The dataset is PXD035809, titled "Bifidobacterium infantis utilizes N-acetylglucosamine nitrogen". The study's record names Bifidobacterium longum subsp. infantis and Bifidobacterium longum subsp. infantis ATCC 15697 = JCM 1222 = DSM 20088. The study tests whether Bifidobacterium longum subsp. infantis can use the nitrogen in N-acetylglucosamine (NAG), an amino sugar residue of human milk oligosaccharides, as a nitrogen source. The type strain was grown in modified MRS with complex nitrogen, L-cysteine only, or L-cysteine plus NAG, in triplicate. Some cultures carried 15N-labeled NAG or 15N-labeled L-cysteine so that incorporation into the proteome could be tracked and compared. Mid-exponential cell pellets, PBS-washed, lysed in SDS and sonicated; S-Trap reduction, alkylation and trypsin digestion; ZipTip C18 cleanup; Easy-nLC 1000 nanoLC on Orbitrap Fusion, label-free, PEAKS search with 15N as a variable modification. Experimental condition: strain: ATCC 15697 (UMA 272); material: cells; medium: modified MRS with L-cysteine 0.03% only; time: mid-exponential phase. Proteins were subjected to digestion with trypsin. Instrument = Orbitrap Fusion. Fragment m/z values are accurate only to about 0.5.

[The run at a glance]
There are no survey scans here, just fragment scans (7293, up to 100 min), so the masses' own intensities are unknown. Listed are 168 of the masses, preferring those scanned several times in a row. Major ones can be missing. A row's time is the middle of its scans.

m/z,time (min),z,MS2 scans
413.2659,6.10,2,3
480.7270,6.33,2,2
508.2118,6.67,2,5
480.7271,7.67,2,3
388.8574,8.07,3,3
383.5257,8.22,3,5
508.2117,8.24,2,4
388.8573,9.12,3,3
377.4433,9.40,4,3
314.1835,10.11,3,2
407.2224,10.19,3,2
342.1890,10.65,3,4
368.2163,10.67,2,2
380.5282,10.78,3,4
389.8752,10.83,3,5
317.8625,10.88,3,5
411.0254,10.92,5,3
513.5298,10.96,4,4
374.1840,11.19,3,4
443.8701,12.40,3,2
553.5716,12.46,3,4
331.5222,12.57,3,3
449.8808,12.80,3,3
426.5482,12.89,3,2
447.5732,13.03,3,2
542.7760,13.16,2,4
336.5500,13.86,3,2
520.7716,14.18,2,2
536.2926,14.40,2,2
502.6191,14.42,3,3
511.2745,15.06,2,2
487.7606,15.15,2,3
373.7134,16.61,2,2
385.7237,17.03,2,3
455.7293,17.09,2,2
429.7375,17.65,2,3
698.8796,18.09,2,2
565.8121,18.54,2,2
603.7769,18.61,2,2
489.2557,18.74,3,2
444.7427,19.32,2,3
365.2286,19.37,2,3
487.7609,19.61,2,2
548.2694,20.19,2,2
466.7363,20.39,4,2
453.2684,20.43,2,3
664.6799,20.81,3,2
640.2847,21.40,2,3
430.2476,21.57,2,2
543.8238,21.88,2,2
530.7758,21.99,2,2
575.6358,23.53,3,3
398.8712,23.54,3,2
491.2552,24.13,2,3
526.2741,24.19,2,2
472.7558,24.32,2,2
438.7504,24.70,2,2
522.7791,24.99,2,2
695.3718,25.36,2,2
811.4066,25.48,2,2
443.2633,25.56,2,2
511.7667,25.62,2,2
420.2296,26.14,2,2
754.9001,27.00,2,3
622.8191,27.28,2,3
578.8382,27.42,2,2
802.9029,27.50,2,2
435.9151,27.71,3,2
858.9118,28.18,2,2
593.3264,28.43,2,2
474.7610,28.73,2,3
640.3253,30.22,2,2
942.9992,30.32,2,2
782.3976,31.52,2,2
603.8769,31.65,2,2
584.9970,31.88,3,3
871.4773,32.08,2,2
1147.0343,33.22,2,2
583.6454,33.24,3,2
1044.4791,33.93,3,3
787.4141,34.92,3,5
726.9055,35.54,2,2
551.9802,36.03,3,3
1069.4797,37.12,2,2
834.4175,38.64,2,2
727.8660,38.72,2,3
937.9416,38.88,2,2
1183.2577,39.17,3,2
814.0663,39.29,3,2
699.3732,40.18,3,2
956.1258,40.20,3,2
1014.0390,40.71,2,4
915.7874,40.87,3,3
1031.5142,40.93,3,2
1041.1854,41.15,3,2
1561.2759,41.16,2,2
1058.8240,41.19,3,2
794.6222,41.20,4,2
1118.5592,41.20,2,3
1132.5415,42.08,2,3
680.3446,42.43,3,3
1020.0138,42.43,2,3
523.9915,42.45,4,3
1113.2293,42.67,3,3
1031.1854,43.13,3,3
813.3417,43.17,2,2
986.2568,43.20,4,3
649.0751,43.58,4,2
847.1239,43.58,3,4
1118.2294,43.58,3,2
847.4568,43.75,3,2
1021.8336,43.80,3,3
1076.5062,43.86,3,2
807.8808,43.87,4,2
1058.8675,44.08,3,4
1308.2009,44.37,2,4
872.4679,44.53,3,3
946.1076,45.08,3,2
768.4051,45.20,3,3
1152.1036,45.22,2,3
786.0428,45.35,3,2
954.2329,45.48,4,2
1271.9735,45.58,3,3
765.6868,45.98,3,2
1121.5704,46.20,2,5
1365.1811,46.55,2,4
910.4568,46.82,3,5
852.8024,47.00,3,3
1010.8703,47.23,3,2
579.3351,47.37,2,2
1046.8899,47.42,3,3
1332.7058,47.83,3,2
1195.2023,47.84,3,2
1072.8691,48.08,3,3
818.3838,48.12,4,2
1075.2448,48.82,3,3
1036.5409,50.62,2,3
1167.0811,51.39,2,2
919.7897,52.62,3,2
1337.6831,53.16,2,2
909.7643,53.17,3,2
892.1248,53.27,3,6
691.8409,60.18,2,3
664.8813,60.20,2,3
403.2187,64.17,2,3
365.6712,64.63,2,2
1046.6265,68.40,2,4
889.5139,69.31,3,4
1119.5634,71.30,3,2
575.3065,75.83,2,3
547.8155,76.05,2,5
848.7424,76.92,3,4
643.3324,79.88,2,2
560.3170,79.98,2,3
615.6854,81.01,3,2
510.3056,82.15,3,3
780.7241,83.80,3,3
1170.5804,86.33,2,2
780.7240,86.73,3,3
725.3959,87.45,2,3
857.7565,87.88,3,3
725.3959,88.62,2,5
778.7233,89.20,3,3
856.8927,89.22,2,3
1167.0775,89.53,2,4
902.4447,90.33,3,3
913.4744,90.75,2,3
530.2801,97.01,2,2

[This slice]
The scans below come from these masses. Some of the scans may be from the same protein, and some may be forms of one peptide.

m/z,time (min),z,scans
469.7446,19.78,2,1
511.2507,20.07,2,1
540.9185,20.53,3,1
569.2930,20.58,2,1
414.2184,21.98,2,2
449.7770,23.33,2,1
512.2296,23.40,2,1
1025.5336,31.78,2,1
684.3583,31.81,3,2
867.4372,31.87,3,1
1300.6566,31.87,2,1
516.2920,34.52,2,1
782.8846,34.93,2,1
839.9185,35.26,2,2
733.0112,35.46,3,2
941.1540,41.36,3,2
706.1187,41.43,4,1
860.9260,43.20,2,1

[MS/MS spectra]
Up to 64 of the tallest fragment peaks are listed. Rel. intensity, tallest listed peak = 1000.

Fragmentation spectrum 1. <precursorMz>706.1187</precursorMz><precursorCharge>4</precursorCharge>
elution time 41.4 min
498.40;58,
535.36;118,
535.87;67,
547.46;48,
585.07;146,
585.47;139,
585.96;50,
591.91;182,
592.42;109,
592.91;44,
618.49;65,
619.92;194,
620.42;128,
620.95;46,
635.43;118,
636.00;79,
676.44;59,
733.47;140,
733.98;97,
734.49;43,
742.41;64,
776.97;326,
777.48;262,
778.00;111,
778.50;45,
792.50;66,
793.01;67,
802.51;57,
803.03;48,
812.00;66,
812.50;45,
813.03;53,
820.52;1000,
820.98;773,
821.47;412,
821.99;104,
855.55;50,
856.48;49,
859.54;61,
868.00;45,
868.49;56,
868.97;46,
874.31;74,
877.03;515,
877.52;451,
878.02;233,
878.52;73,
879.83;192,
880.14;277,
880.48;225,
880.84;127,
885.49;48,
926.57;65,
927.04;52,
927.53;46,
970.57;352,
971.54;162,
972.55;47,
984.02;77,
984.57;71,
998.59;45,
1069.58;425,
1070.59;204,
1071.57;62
Call: AIAELDELDVISSNIIQDHVQELEK
ID confidence: confident, 99%
Annotated peaks: 619.92 y10 2+; 733.47 y12 2+; 776.97 y13 2+; 820.52 y14 2+; 877.03 y15 2+; 926.57 y16 2+; 984.02 y17 2+; 880.14 y23 3+; 498.40 b5; 742.41 b7; 855.55 b8; 1069.58 b10; 635.43 b12 2+; 970.57 b9 or b18 2+; 1070.59 b10 iso1

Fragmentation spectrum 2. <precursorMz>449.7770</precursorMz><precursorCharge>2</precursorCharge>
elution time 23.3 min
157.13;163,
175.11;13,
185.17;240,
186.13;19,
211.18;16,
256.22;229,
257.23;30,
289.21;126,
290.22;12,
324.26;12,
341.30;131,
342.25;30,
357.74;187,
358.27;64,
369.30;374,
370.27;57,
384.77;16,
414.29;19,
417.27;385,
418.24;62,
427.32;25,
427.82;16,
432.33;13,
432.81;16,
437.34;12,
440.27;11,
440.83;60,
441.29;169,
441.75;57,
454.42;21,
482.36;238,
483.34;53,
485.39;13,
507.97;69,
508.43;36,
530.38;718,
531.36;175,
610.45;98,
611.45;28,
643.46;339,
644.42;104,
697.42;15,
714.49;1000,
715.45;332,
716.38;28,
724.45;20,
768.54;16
Call: AIAILQNR
ID confidence: confident, 99%
Annotated peaks: 289.21 y2; 417.27 y3; 530.38 y4; 643.46 y5; 714.49 y6; 357.74 y6 2+; 185.17 b2; 256.22 b3; 369.30 b4; 482.36 b5; 610.45 b6; 724.45 b7; 341.30 a4; 454.42 a5; 157.13 y1-H2O or a2; 440.83 prec-H2O 2+; 370.27 b4 iso1; 418.24 y3 iso1; 483.34 b5 iso1; 531.36 y4 iso1; 611.45 b6 iso1; 644.42 y5 iso1; 715.45 y6 iso1

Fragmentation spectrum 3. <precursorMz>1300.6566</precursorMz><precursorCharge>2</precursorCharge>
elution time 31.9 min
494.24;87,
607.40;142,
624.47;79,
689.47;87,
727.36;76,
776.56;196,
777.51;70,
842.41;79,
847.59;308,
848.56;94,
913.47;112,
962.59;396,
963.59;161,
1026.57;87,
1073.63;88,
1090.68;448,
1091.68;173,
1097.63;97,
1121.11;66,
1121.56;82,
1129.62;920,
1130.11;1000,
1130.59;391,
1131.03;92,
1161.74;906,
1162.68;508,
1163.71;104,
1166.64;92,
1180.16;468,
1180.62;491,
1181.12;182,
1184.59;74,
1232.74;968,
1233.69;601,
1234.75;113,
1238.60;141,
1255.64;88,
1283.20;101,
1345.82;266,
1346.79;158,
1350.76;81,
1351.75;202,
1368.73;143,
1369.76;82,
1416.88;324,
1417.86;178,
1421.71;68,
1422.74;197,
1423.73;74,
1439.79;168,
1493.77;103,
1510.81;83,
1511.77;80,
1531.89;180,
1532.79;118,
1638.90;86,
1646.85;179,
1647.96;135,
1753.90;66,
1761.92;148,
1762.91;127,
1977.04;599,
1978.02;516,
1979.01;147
Call: QITPAISQDDDALAAQDASTQSLIK
ID confidence: confident, 99%
Annotated peaks: 689.47 y6; 776.56 y7; 847.59 y8; 962.59 y9; 1090.68 y10; 1161.74 y11; 1232.74 y12; 1345.82 y13; 1416.88 y14; 1531.89 y15; 1646.85 y16; 1761.92 y17; 1977.04 y19; 1129.62 y22 2+; 1180.16 y23 2+; 624.47 b6; 1184.59 b11; 1255.64 b12; 1368.73 b13; 1439.79 b14; 1510.81 b15; 1638.90 b16; 1753.90 b17; 1073.63 y10-NH3; 494.24 b5-NH3; 607.40 b6-NH3; 1166.64 b11-H2O; 1238.60 b12-NH3; 1350.76 b13-H2O; 1351.75 b13-NH3; 1421.71 b14-H2O; 1422.74 b14-NH3; 1493.77 b15-NH3; 777.51 y7 iso1; 848.56 y8 iso1; 963.59 y9 iso1; 1091.68 y10 iso1; 1162.68 y11 iso1; 1233.69 y12 iso1; 1346.79 y13 iso1; 1369.76 b13 iso1; 1417.86 y14 iso1; 1423.73 b14-NH3 iso1; 1511.77 b15 iso1; 1532.79 y15 iso1; 1647.96 y16 iso1; 1762.91 y17 iso1; 1978.02 y19 iso1

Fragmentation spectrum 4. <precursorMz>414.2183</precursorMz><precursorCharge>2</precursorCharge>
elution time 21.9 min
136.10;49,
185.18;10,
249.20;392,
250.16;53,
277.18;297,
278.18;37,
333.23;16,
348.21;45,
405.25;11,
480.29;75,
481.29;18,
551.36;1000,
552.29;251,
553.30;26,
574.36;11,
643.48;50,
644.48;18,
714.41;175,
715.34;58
Call: IYAFADK
ID confidence: confident, 99%
Annotated peaks: 333.23 y3; 480.29 y4; 551.36 y5; 714.41 y6; 277.18 b2; 348.21 b3; 249.20 a2; 136.10 Y immonium; 481.29 y4 iso1; 552.29 y5 iso1; 715.34 y6 iso1

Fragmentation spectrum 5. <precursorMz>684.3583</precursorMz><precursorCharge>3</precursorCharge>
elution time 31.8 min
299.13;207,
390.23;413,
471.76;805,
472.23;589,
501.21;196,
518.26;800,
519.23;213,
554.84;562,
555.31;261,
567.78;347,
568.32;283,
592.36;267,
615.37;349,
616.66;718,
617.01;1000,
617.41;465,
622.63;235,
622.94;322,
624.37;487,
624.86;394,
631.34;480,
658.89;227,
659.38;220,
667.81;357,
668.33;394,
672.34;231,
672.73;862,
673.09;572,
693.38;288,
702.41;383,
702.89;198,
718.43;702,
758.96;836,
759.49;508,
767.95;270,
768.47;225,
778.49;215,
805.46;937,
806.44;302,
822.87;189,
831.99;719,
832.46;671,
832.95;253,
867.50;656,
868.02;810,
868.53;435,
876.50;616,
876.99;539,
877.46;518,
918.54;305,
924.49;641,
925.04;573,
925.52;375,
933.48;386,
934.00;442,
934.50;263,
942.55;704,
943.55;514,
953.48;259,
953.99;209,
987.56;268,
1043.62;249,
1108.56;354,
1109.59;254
Call: AINPPVDATQTPEWAALQK via the M+1 peak
ID confidence: fairly confident, 90%
Annotated peaks: 942.55 y8; 1043.62 y9; 672.73 y12 2+; 876.50 y16 2+; 933.48 y17 2+; 299.13 b3; 592.36 b6; 778.49 b8; 1108.56 b11; 554.84 b11 2+; 668.33 b13 2+; 831.99 b16 2+; 658.89 b13-H2O 2+; 822.87 b16-H2O 2+; 943.55 y8 iso1; 1109.59 b11 iso1

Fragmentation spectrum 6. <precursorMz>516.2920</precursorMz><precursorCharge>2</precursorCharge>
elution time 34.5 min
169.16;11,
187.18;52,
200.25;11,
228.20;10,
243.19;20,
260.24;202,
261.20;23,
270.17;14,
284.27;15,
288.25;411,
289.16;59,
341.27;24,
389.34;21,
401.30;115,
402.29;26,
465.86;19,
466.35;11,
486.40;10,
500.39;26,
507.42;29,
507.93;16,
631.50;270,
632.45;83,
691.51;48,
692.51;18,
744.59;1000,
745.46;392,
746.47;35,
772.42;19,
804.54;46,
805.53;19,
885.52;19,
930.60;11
Call: TWLLEELK
ID confidence: confident, 99%
Annotated peaks: 389.34 y3; 631.50 y5; 744.59 y6; 288.25 b2; 401.30 b3; 772.42 b6; 885.52 b7; 243.19 y2-NH3; 500.39 y4-H2O; 270.17 b2-H2O; 260.24 y2 or a2; 507.42 prec-H2O 2+; 402.29 b3 iso1; 632.45 y5 iso1; 745.46 y6 iso1

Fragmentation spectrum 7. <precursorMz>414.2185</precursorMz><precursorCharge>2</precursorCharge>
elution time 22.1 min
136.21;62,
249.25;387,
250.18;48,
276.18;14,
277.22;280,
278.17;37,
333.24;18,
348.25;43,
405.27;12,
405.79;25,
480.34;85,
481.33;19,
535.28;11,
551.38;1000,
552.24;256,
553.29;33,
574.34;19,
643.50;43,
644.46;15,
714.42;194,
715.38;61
The same precursor as scan 4 and at about the same time. The peaks in common include scan 4's b2, b3, y3, y4, y5 and y6.
Call: IYAFADK
ID confidence: confident, 99%
Annotated peaks: 333.24 y3; 480.34 y4; 551.38 y5; 714.42 y6; 277.22 b2; 348.25 b3; 249.25 a2; 136.21 Y immonium; 481.33 y4 iso1; 552.24 y5 iso1; 715.38 y6 iso1

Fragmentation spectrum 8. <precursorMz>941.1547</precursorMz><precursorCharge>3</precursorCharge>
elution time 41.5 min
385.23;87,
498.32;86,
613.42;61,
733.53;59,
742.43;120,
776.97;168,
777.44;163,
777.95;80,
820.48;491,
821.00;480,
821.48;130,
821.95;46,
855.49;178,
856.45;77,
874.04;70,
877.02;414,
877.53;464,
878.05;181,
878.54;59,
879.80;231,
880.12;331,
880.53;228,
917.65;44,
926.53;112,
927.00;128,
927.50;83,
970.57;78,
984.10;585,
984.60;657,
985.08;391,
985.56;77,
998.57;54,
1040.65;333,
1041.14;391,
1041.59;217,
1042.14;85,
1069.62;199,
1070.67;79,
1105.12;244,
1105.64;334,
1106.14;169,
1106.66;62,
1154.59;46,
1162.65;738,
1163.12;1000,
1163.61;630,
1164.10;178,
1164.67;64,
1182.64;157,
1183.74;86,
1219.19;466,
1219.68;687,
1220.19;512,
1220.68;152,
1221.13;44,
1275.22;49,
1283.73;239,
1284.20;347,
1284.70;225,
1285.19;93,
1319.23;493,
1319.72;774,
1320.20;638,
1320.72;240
Same neutral mass as scan 1, at another charge and at about the same time. The peaks in common include scan 1's b10, y12 2+, y13 2+, y14 2+, y15 2+, y16 2+, y17 2+ and y23 3+.
Call: AIAELDELDVISSNIIQDHVQELEK
ID confidence: confident, 99%
Annotated peaks: 733.53 y12 2+; 776.97 y13 2+; 820.48 y14 2+; 877.02 y15 2+; 926.53 y16 2+; 984.10 y17 2+; 1040.65 y18 2+; 1105.12 y19 2+; 1162.65 y20 2+; 1219.19 y21 2+; 1283.73 y22 2+; 1319.23 y23 2+; 880.12 y23 3+; 385.23 b4; 498.32 b5; 613.42 b6; 742.43 b7; 855.49 b8; 1069.62 b10; 1182.64 b11; 856.45 b8 iso1; 1070.67 b10 iso1; 1183.74 b11 iso1

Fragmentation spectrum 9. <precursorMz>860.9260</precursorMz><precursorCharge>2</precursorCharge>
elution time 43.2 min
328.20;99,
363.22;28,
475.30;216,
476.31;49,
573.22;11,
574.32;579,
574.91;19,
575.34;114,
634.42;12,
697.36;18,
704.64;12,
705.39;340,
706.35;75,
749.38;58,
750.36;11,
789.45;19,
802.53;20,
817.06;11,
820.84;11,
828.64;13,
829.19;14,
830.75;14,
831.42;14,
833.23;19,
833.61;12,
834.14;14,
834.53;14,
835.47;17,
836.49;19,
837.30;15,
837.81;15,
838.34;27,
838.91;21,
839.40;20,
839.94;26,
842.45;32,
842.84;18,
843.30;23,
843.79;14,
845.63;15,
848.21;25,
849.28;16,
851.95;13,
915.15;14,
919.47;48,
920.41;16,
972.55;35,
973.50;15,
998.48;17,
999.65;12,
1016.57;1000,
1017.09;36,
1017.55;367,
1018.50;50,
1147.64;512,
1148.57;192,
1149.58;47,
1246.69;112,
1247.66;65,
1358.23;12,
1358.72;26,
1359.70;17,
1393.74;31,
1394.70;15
Call: (+42.01)-TLAFVMPGLDEAASEK
ID confidence: confident, 99%
Annotated peaks: 363.22 y3; 749.38 y7; 919.47 y9; 1016.57 y10; 1147.64 y11; 1246.69 y12; 1393.74 y13; 328.20 b3; 475.30 b4; 574.32 b5; 705.39 b6; 972.55 b9; 1358.72 b13; 842.45 b8-NH3; 476.31 b4 iso1; 706.35 b6 iso1; 750.36 y7 iso1; 920.41 y9 iso1; 973.50 b9 iso1; 1148.57 y11 iso1; 1247.66 y12 iso1; 1359.70 b13 iso1; 1394.70 y13 iso1

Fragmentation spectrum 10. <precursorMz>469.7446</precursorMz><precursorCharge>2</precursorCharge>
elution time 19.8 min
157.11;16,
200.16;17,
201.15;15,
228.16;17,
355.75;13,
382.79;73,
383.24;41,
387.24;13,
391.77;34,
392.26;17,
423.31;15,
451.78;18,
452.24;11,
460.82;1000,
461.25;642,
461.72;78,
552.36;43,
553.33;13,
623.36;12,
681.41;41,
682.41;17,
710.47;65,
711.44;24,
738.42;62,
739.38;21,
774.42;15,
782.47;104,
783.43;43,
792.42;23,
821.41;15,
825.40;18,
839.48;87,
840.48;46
Call: VGTEEYLK
ID confidence: confident, 99%
Annotated peaks: 423.31 y3; 552.36 y4; 681.41 y5; 782.47 y6; 391.77 y6 2+; 839.48 y7; 387.24 b4; 792.42 b7; 382.79 y6-H2O 2+; 774.42 b7-H2O; 460.82 prec-H2O 2+; 553.33 y4 iso1; 682.41 y5 iso1; 783.43 y6 iso1; 840.48 y7 iso1

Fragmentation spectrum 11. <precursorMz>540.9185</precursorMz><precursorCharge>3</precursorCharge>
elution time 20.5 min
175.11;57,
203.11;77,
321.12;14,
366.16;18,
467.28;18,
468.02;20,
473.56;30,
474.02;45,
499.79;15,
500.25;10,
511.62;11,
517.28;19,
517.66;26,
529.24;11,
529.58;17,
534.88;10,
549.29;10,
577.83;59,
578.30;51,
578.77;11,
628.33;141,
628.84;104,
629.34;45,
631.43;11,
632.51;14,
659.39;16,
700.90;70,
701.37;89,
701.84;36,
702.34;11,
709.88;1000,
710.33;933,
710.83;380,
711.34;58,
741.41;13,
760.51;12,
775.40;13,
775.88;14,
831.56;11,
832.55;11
Call: AMYTGVHINNTEDR
ID confidence: confident, 99%
Annotated peaks: 577.83 y10 2+; 628.33 y11 2+; 709.88 y12 2+; 203.11 b2; 700.90 y12-H2O 2+

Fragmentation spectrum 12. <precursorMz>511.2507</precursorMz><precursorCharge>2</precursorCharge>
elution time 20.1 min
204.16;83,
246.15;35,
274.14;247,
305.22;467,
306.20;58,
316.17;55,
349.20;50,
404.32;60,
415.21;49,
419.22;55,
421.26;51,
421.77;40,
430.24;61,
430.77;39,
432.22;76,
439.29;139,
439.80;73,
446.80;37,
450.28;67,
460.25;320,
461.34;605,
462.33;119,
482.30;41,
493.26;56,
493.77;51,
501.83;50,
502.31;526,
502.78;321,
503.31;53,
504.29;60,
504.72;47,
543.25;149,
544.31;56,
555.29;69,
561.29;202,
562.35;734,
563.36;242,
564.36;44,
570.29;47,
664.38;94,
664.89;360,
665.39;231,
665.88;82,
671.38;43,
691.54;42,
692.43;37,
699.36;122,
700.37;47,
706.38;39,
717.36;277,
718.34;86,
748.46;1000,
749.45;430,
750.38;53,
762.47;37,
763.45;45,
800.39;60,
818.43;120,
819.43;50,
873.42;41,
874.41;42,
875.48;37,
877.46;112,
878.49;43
Call: SGEWTGVTGK
ID confidence: confident, 99%
Annotated peaks: 204.16 y2; 305.22 y3; 404.32 y4; 461.34 y5; 562.35 y6; 748.46 y7; 877.46 y8; 439.29 y8 2+; 274.14 b3; 460.25 b4; 561.29 b5; 717.36 b7; 818.43 b8; 875.48 b9; 543.25 b5-H2O; 699.36 b7-H2O; 800.39 b8-H2O; 246.15 a3; 432.22 a4; 502.31 prec-H2O 2+; 462.33 y5 iso1; 563.36 y6 iso1; 700.37 b7-H2O iso1; 718.34 b7 iso1; 749.45 y7 iso1; 819.43 b8 iso1; 878.49 y8 iso1

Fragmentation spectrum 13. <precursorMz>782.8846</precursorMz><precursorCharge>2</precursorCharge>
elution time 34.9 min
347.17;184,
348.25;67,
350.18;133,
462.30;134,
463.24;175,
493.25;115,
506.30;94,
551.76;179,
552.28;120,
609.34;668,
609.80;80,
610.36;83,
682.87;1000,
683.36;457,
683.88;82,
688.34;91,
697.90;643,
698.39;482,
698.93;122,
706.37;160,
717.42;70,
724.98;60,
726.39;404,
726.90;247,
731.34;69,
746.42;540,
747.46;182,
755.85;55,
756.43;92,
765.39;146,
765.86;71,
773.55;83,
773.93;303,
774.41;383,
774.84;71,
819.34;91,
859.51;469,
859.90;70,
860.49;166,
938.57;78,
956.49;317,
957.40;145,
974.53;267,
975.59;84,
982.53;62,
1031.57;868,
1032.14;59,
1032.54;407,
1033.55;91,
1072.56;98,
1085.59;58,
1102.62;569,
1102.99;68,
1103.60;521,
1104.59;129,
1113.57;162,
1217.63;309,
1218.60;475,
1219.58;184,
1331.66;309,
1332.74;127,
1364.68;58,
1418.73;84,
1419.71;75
Call: LSFDAGDLHFDLSK
ID confidence: confident, 99%
Annotated peaks: 347.17 y3; 462.30 y4; 609.34 y5; 746.42 y6; 859.51 y7; 974.53 y8; 1031.57 y9; 1102.62 y10; 551.76 y10 2+; 1217.63 y11; 1364.68 y12; 682.87 y12 2+; 726.39 y13 2+; 348.25 b3; 463.24 b4; 706.37 b7; 819.34 b8; 956.49 b9; 1218.60 b11; 1331.66 b12; 1418.73 b13; 717.42 y13-H2O 2+; 688.34 b7-H2O; 938.57 b9-H2O; 506.30 a5; 773.93 prec-H2O 2+; 747.46 y6 iso1; 957.40 b9 iso1; 975.59 y8 iso1; 1219.58 b11 iso1; 1332.74 b12 iso1; 1419.71 b13 iso1

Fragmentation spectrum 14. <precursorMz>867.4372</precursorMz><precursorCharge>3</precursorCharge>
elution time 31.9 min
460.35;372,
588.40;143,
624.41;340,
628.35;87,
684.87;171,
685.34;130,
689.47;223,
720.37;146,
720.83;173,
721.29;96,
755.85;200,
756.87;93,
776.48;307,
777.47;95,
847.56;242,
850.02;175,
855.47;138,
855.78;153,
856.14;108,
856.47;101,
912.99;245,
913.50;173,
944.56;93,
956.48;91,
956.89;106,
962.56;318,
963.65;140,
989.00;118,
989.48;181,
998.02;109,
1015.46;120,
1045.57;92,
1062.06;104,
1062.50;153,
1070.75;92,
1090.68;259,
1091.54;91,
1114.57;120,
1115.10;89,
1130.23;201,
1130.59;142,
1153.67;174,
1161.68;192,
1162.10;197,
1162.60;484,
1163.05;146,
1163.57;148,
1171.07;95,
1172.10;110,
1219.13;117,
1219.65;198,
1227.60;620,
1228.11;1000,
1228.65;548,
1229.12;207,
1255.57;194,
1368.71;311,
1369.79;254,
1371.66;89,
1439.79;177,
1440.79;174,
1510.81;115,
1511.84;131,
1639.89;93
The same neutral mass as scan 3, at another charge and at about the same time. Recurring here: scan 3's b14, b15, y6, y7, y8, y9, y10 and y11.
Call: QITPAISQDDDALAAQDASTQSLIK
ID confidence: confident, 99%
Annotated peaks: 460.35 y4; 588.40 y5; 689.47 y6; 776.48 y7; 847.56 y8; 962.56 y9; 1090.68 y10; 1161.68 y11; 989.00 y19 2+; 1045.57 y20 2+; 624.41 b6; 1255.57 b12; 628.35 b12 2+; 1368.71 b13; 684.87 b13 2+; 1439.79 b14; 720.37 b14 2+; 1510.81 b15; 755.85 b15 2+; 912.99 b18 2+; 956.48 b19 2+; 1114.57 b22 2+; 1171.07 b23 2+; 1227.60 b24 2+; 944.56 y9-H2O; 998.02 b20-H2O 2+; 1062.06 b21-H2O 2+; 1162.10 b23-H2O 2+; 777.47 y7 iso1; 963.65 y9 iso1; 1091.54 y10 iso1; 1369.79 b13 iso1; 1440.79 b14 iso1; 1511.84 b15 iso1

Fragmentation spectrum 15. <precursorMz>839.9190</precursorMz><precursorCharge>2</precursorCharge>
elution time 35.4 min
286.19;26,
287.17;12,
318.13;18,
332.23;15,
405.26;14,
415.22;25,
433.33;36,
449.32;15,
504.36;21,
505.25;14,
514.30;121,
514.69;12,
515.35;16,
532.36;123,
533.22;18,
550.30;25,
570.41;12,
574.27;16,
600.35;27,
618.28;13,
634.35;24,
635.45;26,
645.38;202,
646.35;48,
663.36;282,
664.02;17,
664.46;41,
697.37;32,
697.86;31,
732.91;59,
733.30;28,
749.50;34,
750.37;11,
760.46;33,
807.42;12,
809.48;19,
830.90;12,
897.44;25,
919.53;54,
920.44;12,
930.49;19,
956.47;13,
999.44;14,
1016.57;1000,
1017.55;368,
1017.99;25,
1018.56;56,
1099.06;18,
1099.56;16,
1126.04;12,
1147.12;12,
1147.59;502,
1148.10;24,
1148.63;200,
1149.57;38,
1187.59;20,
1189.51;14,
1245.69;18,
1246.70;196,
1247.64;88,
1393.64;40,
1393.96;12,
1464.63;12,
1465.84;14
Relative to scan 9, this peptide measures about 42.01 Da lighter. Recurring here: scan 9's y7, y9, y10, y11, y12 and y13. Shifted by that mass: that scan's b3 to 286.19, b4 to 433.33, b5 to 532.36, b6 to 663.36.
Call: TLAFVMPGLDEAASEK
ID confidence: confident, 99%
Annotated peaks: 634.35 y6; 749.50 y7; 919.53 y9; 1016.57 y10; 1147.59 y11; 1246.70 y12; 1393.64 y13; 697.37 y13 2+; 732.91 y14 2+; 286.19 b3; 433.33 b4; 532.36 b5; 663.36 b6; 760.46 b7; 1245.69 b12; 415.22 b4-H2O; 514.30 b5-H2O; 645.38 b6-H2O; 504.36 a5; 635.45 a6; 533.22 b5 iso1; 750.37 y7 iso1; 920.44 y9 iso1; 1017.55 y10 iso1; 1247.64 y12 iso1

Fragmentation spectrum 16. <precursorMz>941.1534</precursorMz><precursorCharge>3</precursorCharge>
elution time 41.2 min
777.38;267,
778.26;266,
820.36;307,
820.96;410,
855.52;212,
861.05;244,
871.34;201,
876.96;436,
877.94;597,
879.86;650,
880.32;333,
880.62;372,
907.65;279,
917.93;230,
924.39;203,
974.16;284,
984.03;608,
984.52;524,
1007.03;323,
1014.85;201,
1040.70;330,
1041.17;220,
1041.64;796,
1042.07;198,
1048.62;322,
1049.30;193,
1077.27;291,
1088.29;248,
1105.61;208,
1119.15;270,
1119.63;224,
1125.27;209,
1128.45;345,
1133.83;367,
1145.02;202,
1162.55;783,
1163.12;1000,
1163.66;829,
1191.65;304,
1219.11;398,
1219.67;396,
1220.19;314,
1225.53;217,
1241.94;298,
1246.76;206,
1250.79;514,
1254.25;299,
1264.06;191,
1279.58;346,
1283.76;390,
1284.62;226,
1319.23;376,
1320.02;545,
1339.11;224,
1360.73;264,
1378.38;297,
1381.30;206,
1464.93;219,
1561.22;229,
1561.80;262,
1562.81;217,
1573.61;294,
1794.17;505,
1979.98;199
Same precursor as scan 8 and at about the same time. Shared peaks include that scan's y15 2+, y17 2+, y18 2+, y20 2+, y21 2+, y22 2+, y23 2+ and y23 3+.
Call: AIAELDELDVISSNIIQDHVQELEK
ID confidence: fairly confident, 90%
Annotated peaks: 777.38 y13 2+; 820.36 y14 2+; 876.96 y15 2+; 984.03 y17 2+; 1040.70 y18 2+; 1162.55 y20 2+; 1219.11 y21 2+; 1283.76 y22 2+; 1319.23 y23 2+; 879.86 y23 3+; 855.52 b8

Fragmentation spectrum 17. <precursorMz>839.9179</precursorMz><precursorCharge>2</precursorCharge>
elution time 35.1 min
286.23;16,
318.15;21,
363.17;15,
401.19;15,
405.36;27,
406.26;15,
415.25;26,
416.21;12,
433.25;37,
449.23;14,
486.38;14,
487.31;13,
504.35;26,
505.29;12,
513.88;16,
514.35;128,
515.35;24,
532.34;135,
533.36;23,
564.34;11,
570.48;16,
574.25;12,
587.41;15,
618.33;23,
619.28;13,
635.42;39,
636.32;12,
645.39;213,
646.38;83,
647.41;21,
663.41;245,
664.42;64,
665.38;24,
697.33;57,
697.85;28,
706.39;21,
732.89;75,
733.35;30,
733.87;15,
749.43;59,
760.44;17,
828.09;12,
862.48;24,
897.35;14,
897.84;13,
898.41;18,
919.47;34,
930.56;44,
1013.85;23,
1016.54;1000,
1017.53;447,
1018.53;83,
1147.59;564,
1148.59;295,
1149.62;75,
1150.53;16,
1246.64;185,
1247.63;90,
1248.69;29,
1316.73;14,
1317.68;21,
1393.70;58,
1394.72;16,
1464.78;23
The same precursor as scan 15 and at about the same time. The peaks in common include that scan's y7, y9, y10, y11, y12, y13, y13 2+ and y14 2+.
Call: TLAFVMPGLDEAASEK
ID confidence: confident, 99%
Annotated peaks: 749.43 y7; 862.48 y8; 919.47 y9; 1016.54 y10; 1147.59 y11; 1246.64 y12; 1393.70 y13; 697.33 y13 2+; 1464.78 y14; 732.89 y14 2+; 286.23 b3; 433.25 b4; 532.34 b5; 663.41 b6; 930.56 b9; 1316.73 b13; 415.25 b4-H2O; 514.35 b5-H2O; 645.39 b6-H2O; 405.36 a4; 504.35 a5; 635.42 a6; 533.36 b5 iso1; 646.38 b6-H2O iso1; 664.42 b6 iso1; 1017.53 y10 iso1; 1148.59 y11 iso1; 1247.63 y12 iso1; 1394.72 y13 iso1

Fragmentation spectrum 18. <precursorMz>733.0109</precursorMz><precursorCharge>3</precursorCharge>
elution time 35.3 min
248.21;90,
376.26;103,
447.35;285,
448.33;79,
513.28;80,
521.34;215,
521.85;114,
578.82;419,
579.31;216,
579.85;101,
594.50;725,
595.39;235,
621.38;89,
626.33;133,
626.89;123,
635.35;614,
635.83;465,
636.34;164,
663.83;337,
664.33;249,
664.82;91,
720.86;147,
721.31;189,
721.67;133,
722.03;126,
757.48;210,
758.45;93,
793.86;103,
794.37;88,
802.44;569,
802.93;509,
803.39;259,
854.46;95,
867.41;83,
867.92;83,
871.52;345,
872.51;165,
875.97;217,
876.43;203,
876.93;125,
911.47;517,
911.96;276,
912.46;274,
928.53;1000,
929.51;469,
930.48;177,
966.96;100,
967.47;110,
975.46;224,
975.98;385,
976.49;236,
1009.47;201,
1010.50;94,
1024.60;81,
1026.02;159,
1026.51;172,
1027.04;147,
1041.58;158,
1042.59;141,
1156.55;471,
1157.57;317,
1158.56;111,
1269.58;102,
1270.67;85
Call: DGDQDVHELFLGNYFAQTK
ID confidence: confident, 99%
Annotated peaks: 248.21 y2; 376.26 y3; 447.35 y4; 594.50 y5; 757.48 y6; 871.52 y7; 928.53 y8; 521.34 y9 2+; 1009.47 b9; 1156.55 b10; 578.82 b10 2+; 1269.58 b11; 635.35 b11 2+; 663.83 b12 2+; 720.86 b13 2+; 802.44 b14 2+; 875.97 b15 2+; 911.47 b16 2+; 975.46 b17 2+; 1026.02 b18 2+; 854.46 y7-NH3; 1024.60 y9-NH3; 513.28 b5-H2O; 626.33 b11-H2O 2+; 1041.58 y9 or y18 2+; 448.33 y4 iso1; 595.39 y5 iso1; 758.45 y6 iso1; 872.51 y7 iso1; 929.51 y8 iso1; 1010.50 b9 iso1; 1157.57 b10 iso1; 1270.67 b11 iso1

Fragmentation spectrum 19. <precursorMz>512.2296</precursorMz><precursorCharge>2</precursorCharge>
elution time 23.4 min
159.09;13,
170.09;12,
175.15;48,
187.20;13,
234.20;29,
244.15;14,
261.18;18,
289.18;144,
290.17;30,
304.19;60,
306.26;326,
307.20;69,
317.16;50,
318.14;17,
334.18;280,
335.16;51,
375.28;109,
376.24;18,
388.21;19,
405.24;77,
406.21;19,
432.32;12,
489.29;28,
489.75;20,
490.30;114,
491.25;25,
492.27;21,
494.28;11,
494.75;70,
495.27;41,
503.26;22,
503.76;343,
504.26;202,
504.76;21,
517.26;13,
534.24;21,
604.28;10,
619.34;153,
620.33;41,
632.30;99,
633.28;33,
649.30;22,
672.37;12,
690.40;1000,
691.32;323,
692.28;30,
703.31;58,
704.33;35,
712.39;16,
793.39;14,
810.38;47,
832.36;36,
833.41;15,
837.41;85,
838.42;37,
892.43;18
Call: WFAEDAER
ID confidence: confident, 99%
Annotated peaks: 175.15 y1; 304.19 y2; 375.28 y3; 490.30 y4; 619.34 y5; 690.40 y6; 837.41 y7; 334.18 b2; 405.24 b3; 534.24 b4; 649.30 b5; 317.16 b2-NH3; 632.30 b5-NH3; 306.26 a2; 503.26 prec-H2O 2+; 376.24 y3 iso1; 406.21 b3 iso1; 491.25 y4 iso1; 620.33 y5 iso1; 633.28 b5-NH3 iso1; 691.32 y6 iso1; 838.42 y7 iso1

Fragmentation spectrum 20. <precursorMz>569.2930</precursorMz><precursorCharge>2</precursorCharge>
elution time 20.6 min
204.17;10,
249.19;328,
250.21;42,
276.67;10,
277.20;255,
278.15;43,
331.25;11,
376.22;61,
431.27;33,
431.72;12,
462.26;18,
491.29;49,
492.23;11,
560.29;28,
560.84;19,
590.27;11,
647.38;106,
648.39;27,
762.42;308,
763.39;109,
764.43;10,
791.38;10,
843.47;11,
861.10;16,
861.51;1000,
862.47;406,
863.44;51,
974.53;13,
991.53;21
Call: YIVDGQDTVK
ID confidence: confident, 99%
Annotated peaks: 462.26 y4; 647.38 y6; 762.42 y7; 861.51 y8; 431.27 y8 2+; 277.20 b2; 376.22 b3; 491.29 b4; 791.38 b7; 991.53 b9; 843.47 y8-H2O; 249.19 a2; 560.29 prec-H2O 2+; 492.23 b4 iso1; 763.39 y7 iso1; 862.47 y8 iso1

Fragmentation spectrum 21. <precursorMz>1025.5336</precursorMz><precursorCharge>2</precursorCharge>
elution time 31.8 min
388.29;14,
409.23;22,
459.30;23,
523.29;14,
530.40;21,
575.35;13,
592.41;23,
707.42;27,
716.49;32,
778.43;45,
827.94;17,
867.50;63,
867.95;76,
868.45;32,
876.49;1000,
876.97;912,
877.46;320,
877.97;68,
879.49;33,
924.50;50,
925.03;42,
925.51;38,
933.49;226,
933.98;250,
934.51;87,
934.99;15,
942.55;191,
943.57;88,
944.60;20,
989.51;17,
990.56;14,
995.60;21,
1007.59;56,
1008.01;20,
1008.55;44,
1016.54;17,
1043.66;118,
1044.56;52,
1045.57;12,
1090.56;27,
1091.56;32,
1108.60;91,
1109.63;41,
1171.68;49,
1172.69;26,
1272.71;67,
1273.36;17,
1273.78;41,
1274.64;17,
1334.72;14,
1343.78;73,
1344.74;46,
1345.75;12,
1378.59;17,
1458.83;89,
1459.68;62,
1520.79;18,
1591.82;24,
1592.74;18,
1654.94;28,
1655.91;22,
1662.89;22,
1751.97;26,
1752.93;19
Call: AINPPVDATQTPEWAALQK
ID confidence: confident, 99%
Annotated peaks: 388.29 y3; 459.30 y4; 530.40 y5; 716.49 y6; 942.55 y8; 1043.66 y9; 1171.68 y10; 1272.71 y11; 1343.78 y12; 1458.83 y13; 1654.94 y15; 1751.97 y16; 876.49 y16 2+; 933.49 y17 2+; 592.41 b6; 707.42 b7; 778.43 b8; 879.49 b9; 1007.59 b10; 1108.60 b11; 1334.72 b13; 1520.79 b14; 1591.82 b15; 1662.89 b16; 867.50 y16-H2O 2+; 575.35 b6-NH3; 1090.56 b11-H2O; 1091.56 b11-NH3; 943.57 y8 iso1; 1044.56 y9 iso1; 1109.63 b11 iso1; 1172.69 y10 iso1; 1344.74 y12 iso1; 1459.68 y13 iso1; 1592.74 b15 iso1; 1655.91 y15 iso1; 1752.93 y16 iso1

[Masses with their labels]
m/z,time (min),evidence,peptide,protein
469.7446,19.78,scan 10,VGTEEYLK,"Ferritin, Dps family protein (B7GSI5)"
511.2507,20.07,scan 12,SGEWTGVTGK,a variant or close relative of pgi
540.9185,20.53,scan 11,AMYTGVHINNTEDR,pgi
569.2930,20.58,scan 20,YIVDGQDTVK,pgi
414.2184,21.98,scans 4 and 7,IYAFADK,a variant or close relative of pgi
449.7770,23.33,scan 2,AIAILQNR,"Ferritin, Dps family protein (B7GSI5)"
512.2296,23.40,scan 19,WFAEDAER,pgi
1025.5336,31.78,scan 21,AINPPVDATQTPEWAALQK,pgi
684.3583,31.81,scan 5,AINPPVDATQTPEWAALQK via the M+1 peak,pgi
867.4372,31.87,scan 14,QITPAISQDDDALAAQDASTQSLIK,pgi
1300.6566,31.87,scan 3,QITPAISQDDDALAAQDASTQSLIK,pgi
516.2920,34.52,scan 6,TWLLEELK,a variant or close relative of pgi
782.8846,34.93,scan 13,LSFDAGDLHFDLSK,pgi
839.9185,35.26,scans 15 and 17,TLAFVMPGLDEAASEK,"Ferritin, Dps family protein (B7GSI5)"
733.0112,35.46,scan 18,DGDQDVHELFLGNYFAQTK,pgi
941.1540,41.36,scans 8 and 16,AIAELDELDVISSNIIQDHVQELEK,"Ferritin, Dps family protein (B7GSI5)"
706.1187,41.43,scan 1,AIAELDELDVISSNIIQDHVQELEK,"Ferritin, Dps family protein (B7GSI5)"
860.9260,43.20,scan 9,(+42.01)-TLAFVMPGLDEAASEK,"Ferritin, Dps family protein (B7GSI5)"

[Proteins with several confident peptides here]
- Scans 1, 2, 8, 9, 10, 15, 16 and 17: 4 peptides of Ferritin, Dps family protein (Blon_0029, B7GSI5). These scans cover residues 2-25, 102-109 and 125-149 of its 159 residues.
- Scans 3, 4, 5, 6, 7, 11, 12, 13, 14, 18, 19, 20 and 21: 10 peptides of Glucose-6-phosphate isomerase (pgi, Q8G7I6) or of its close relatives.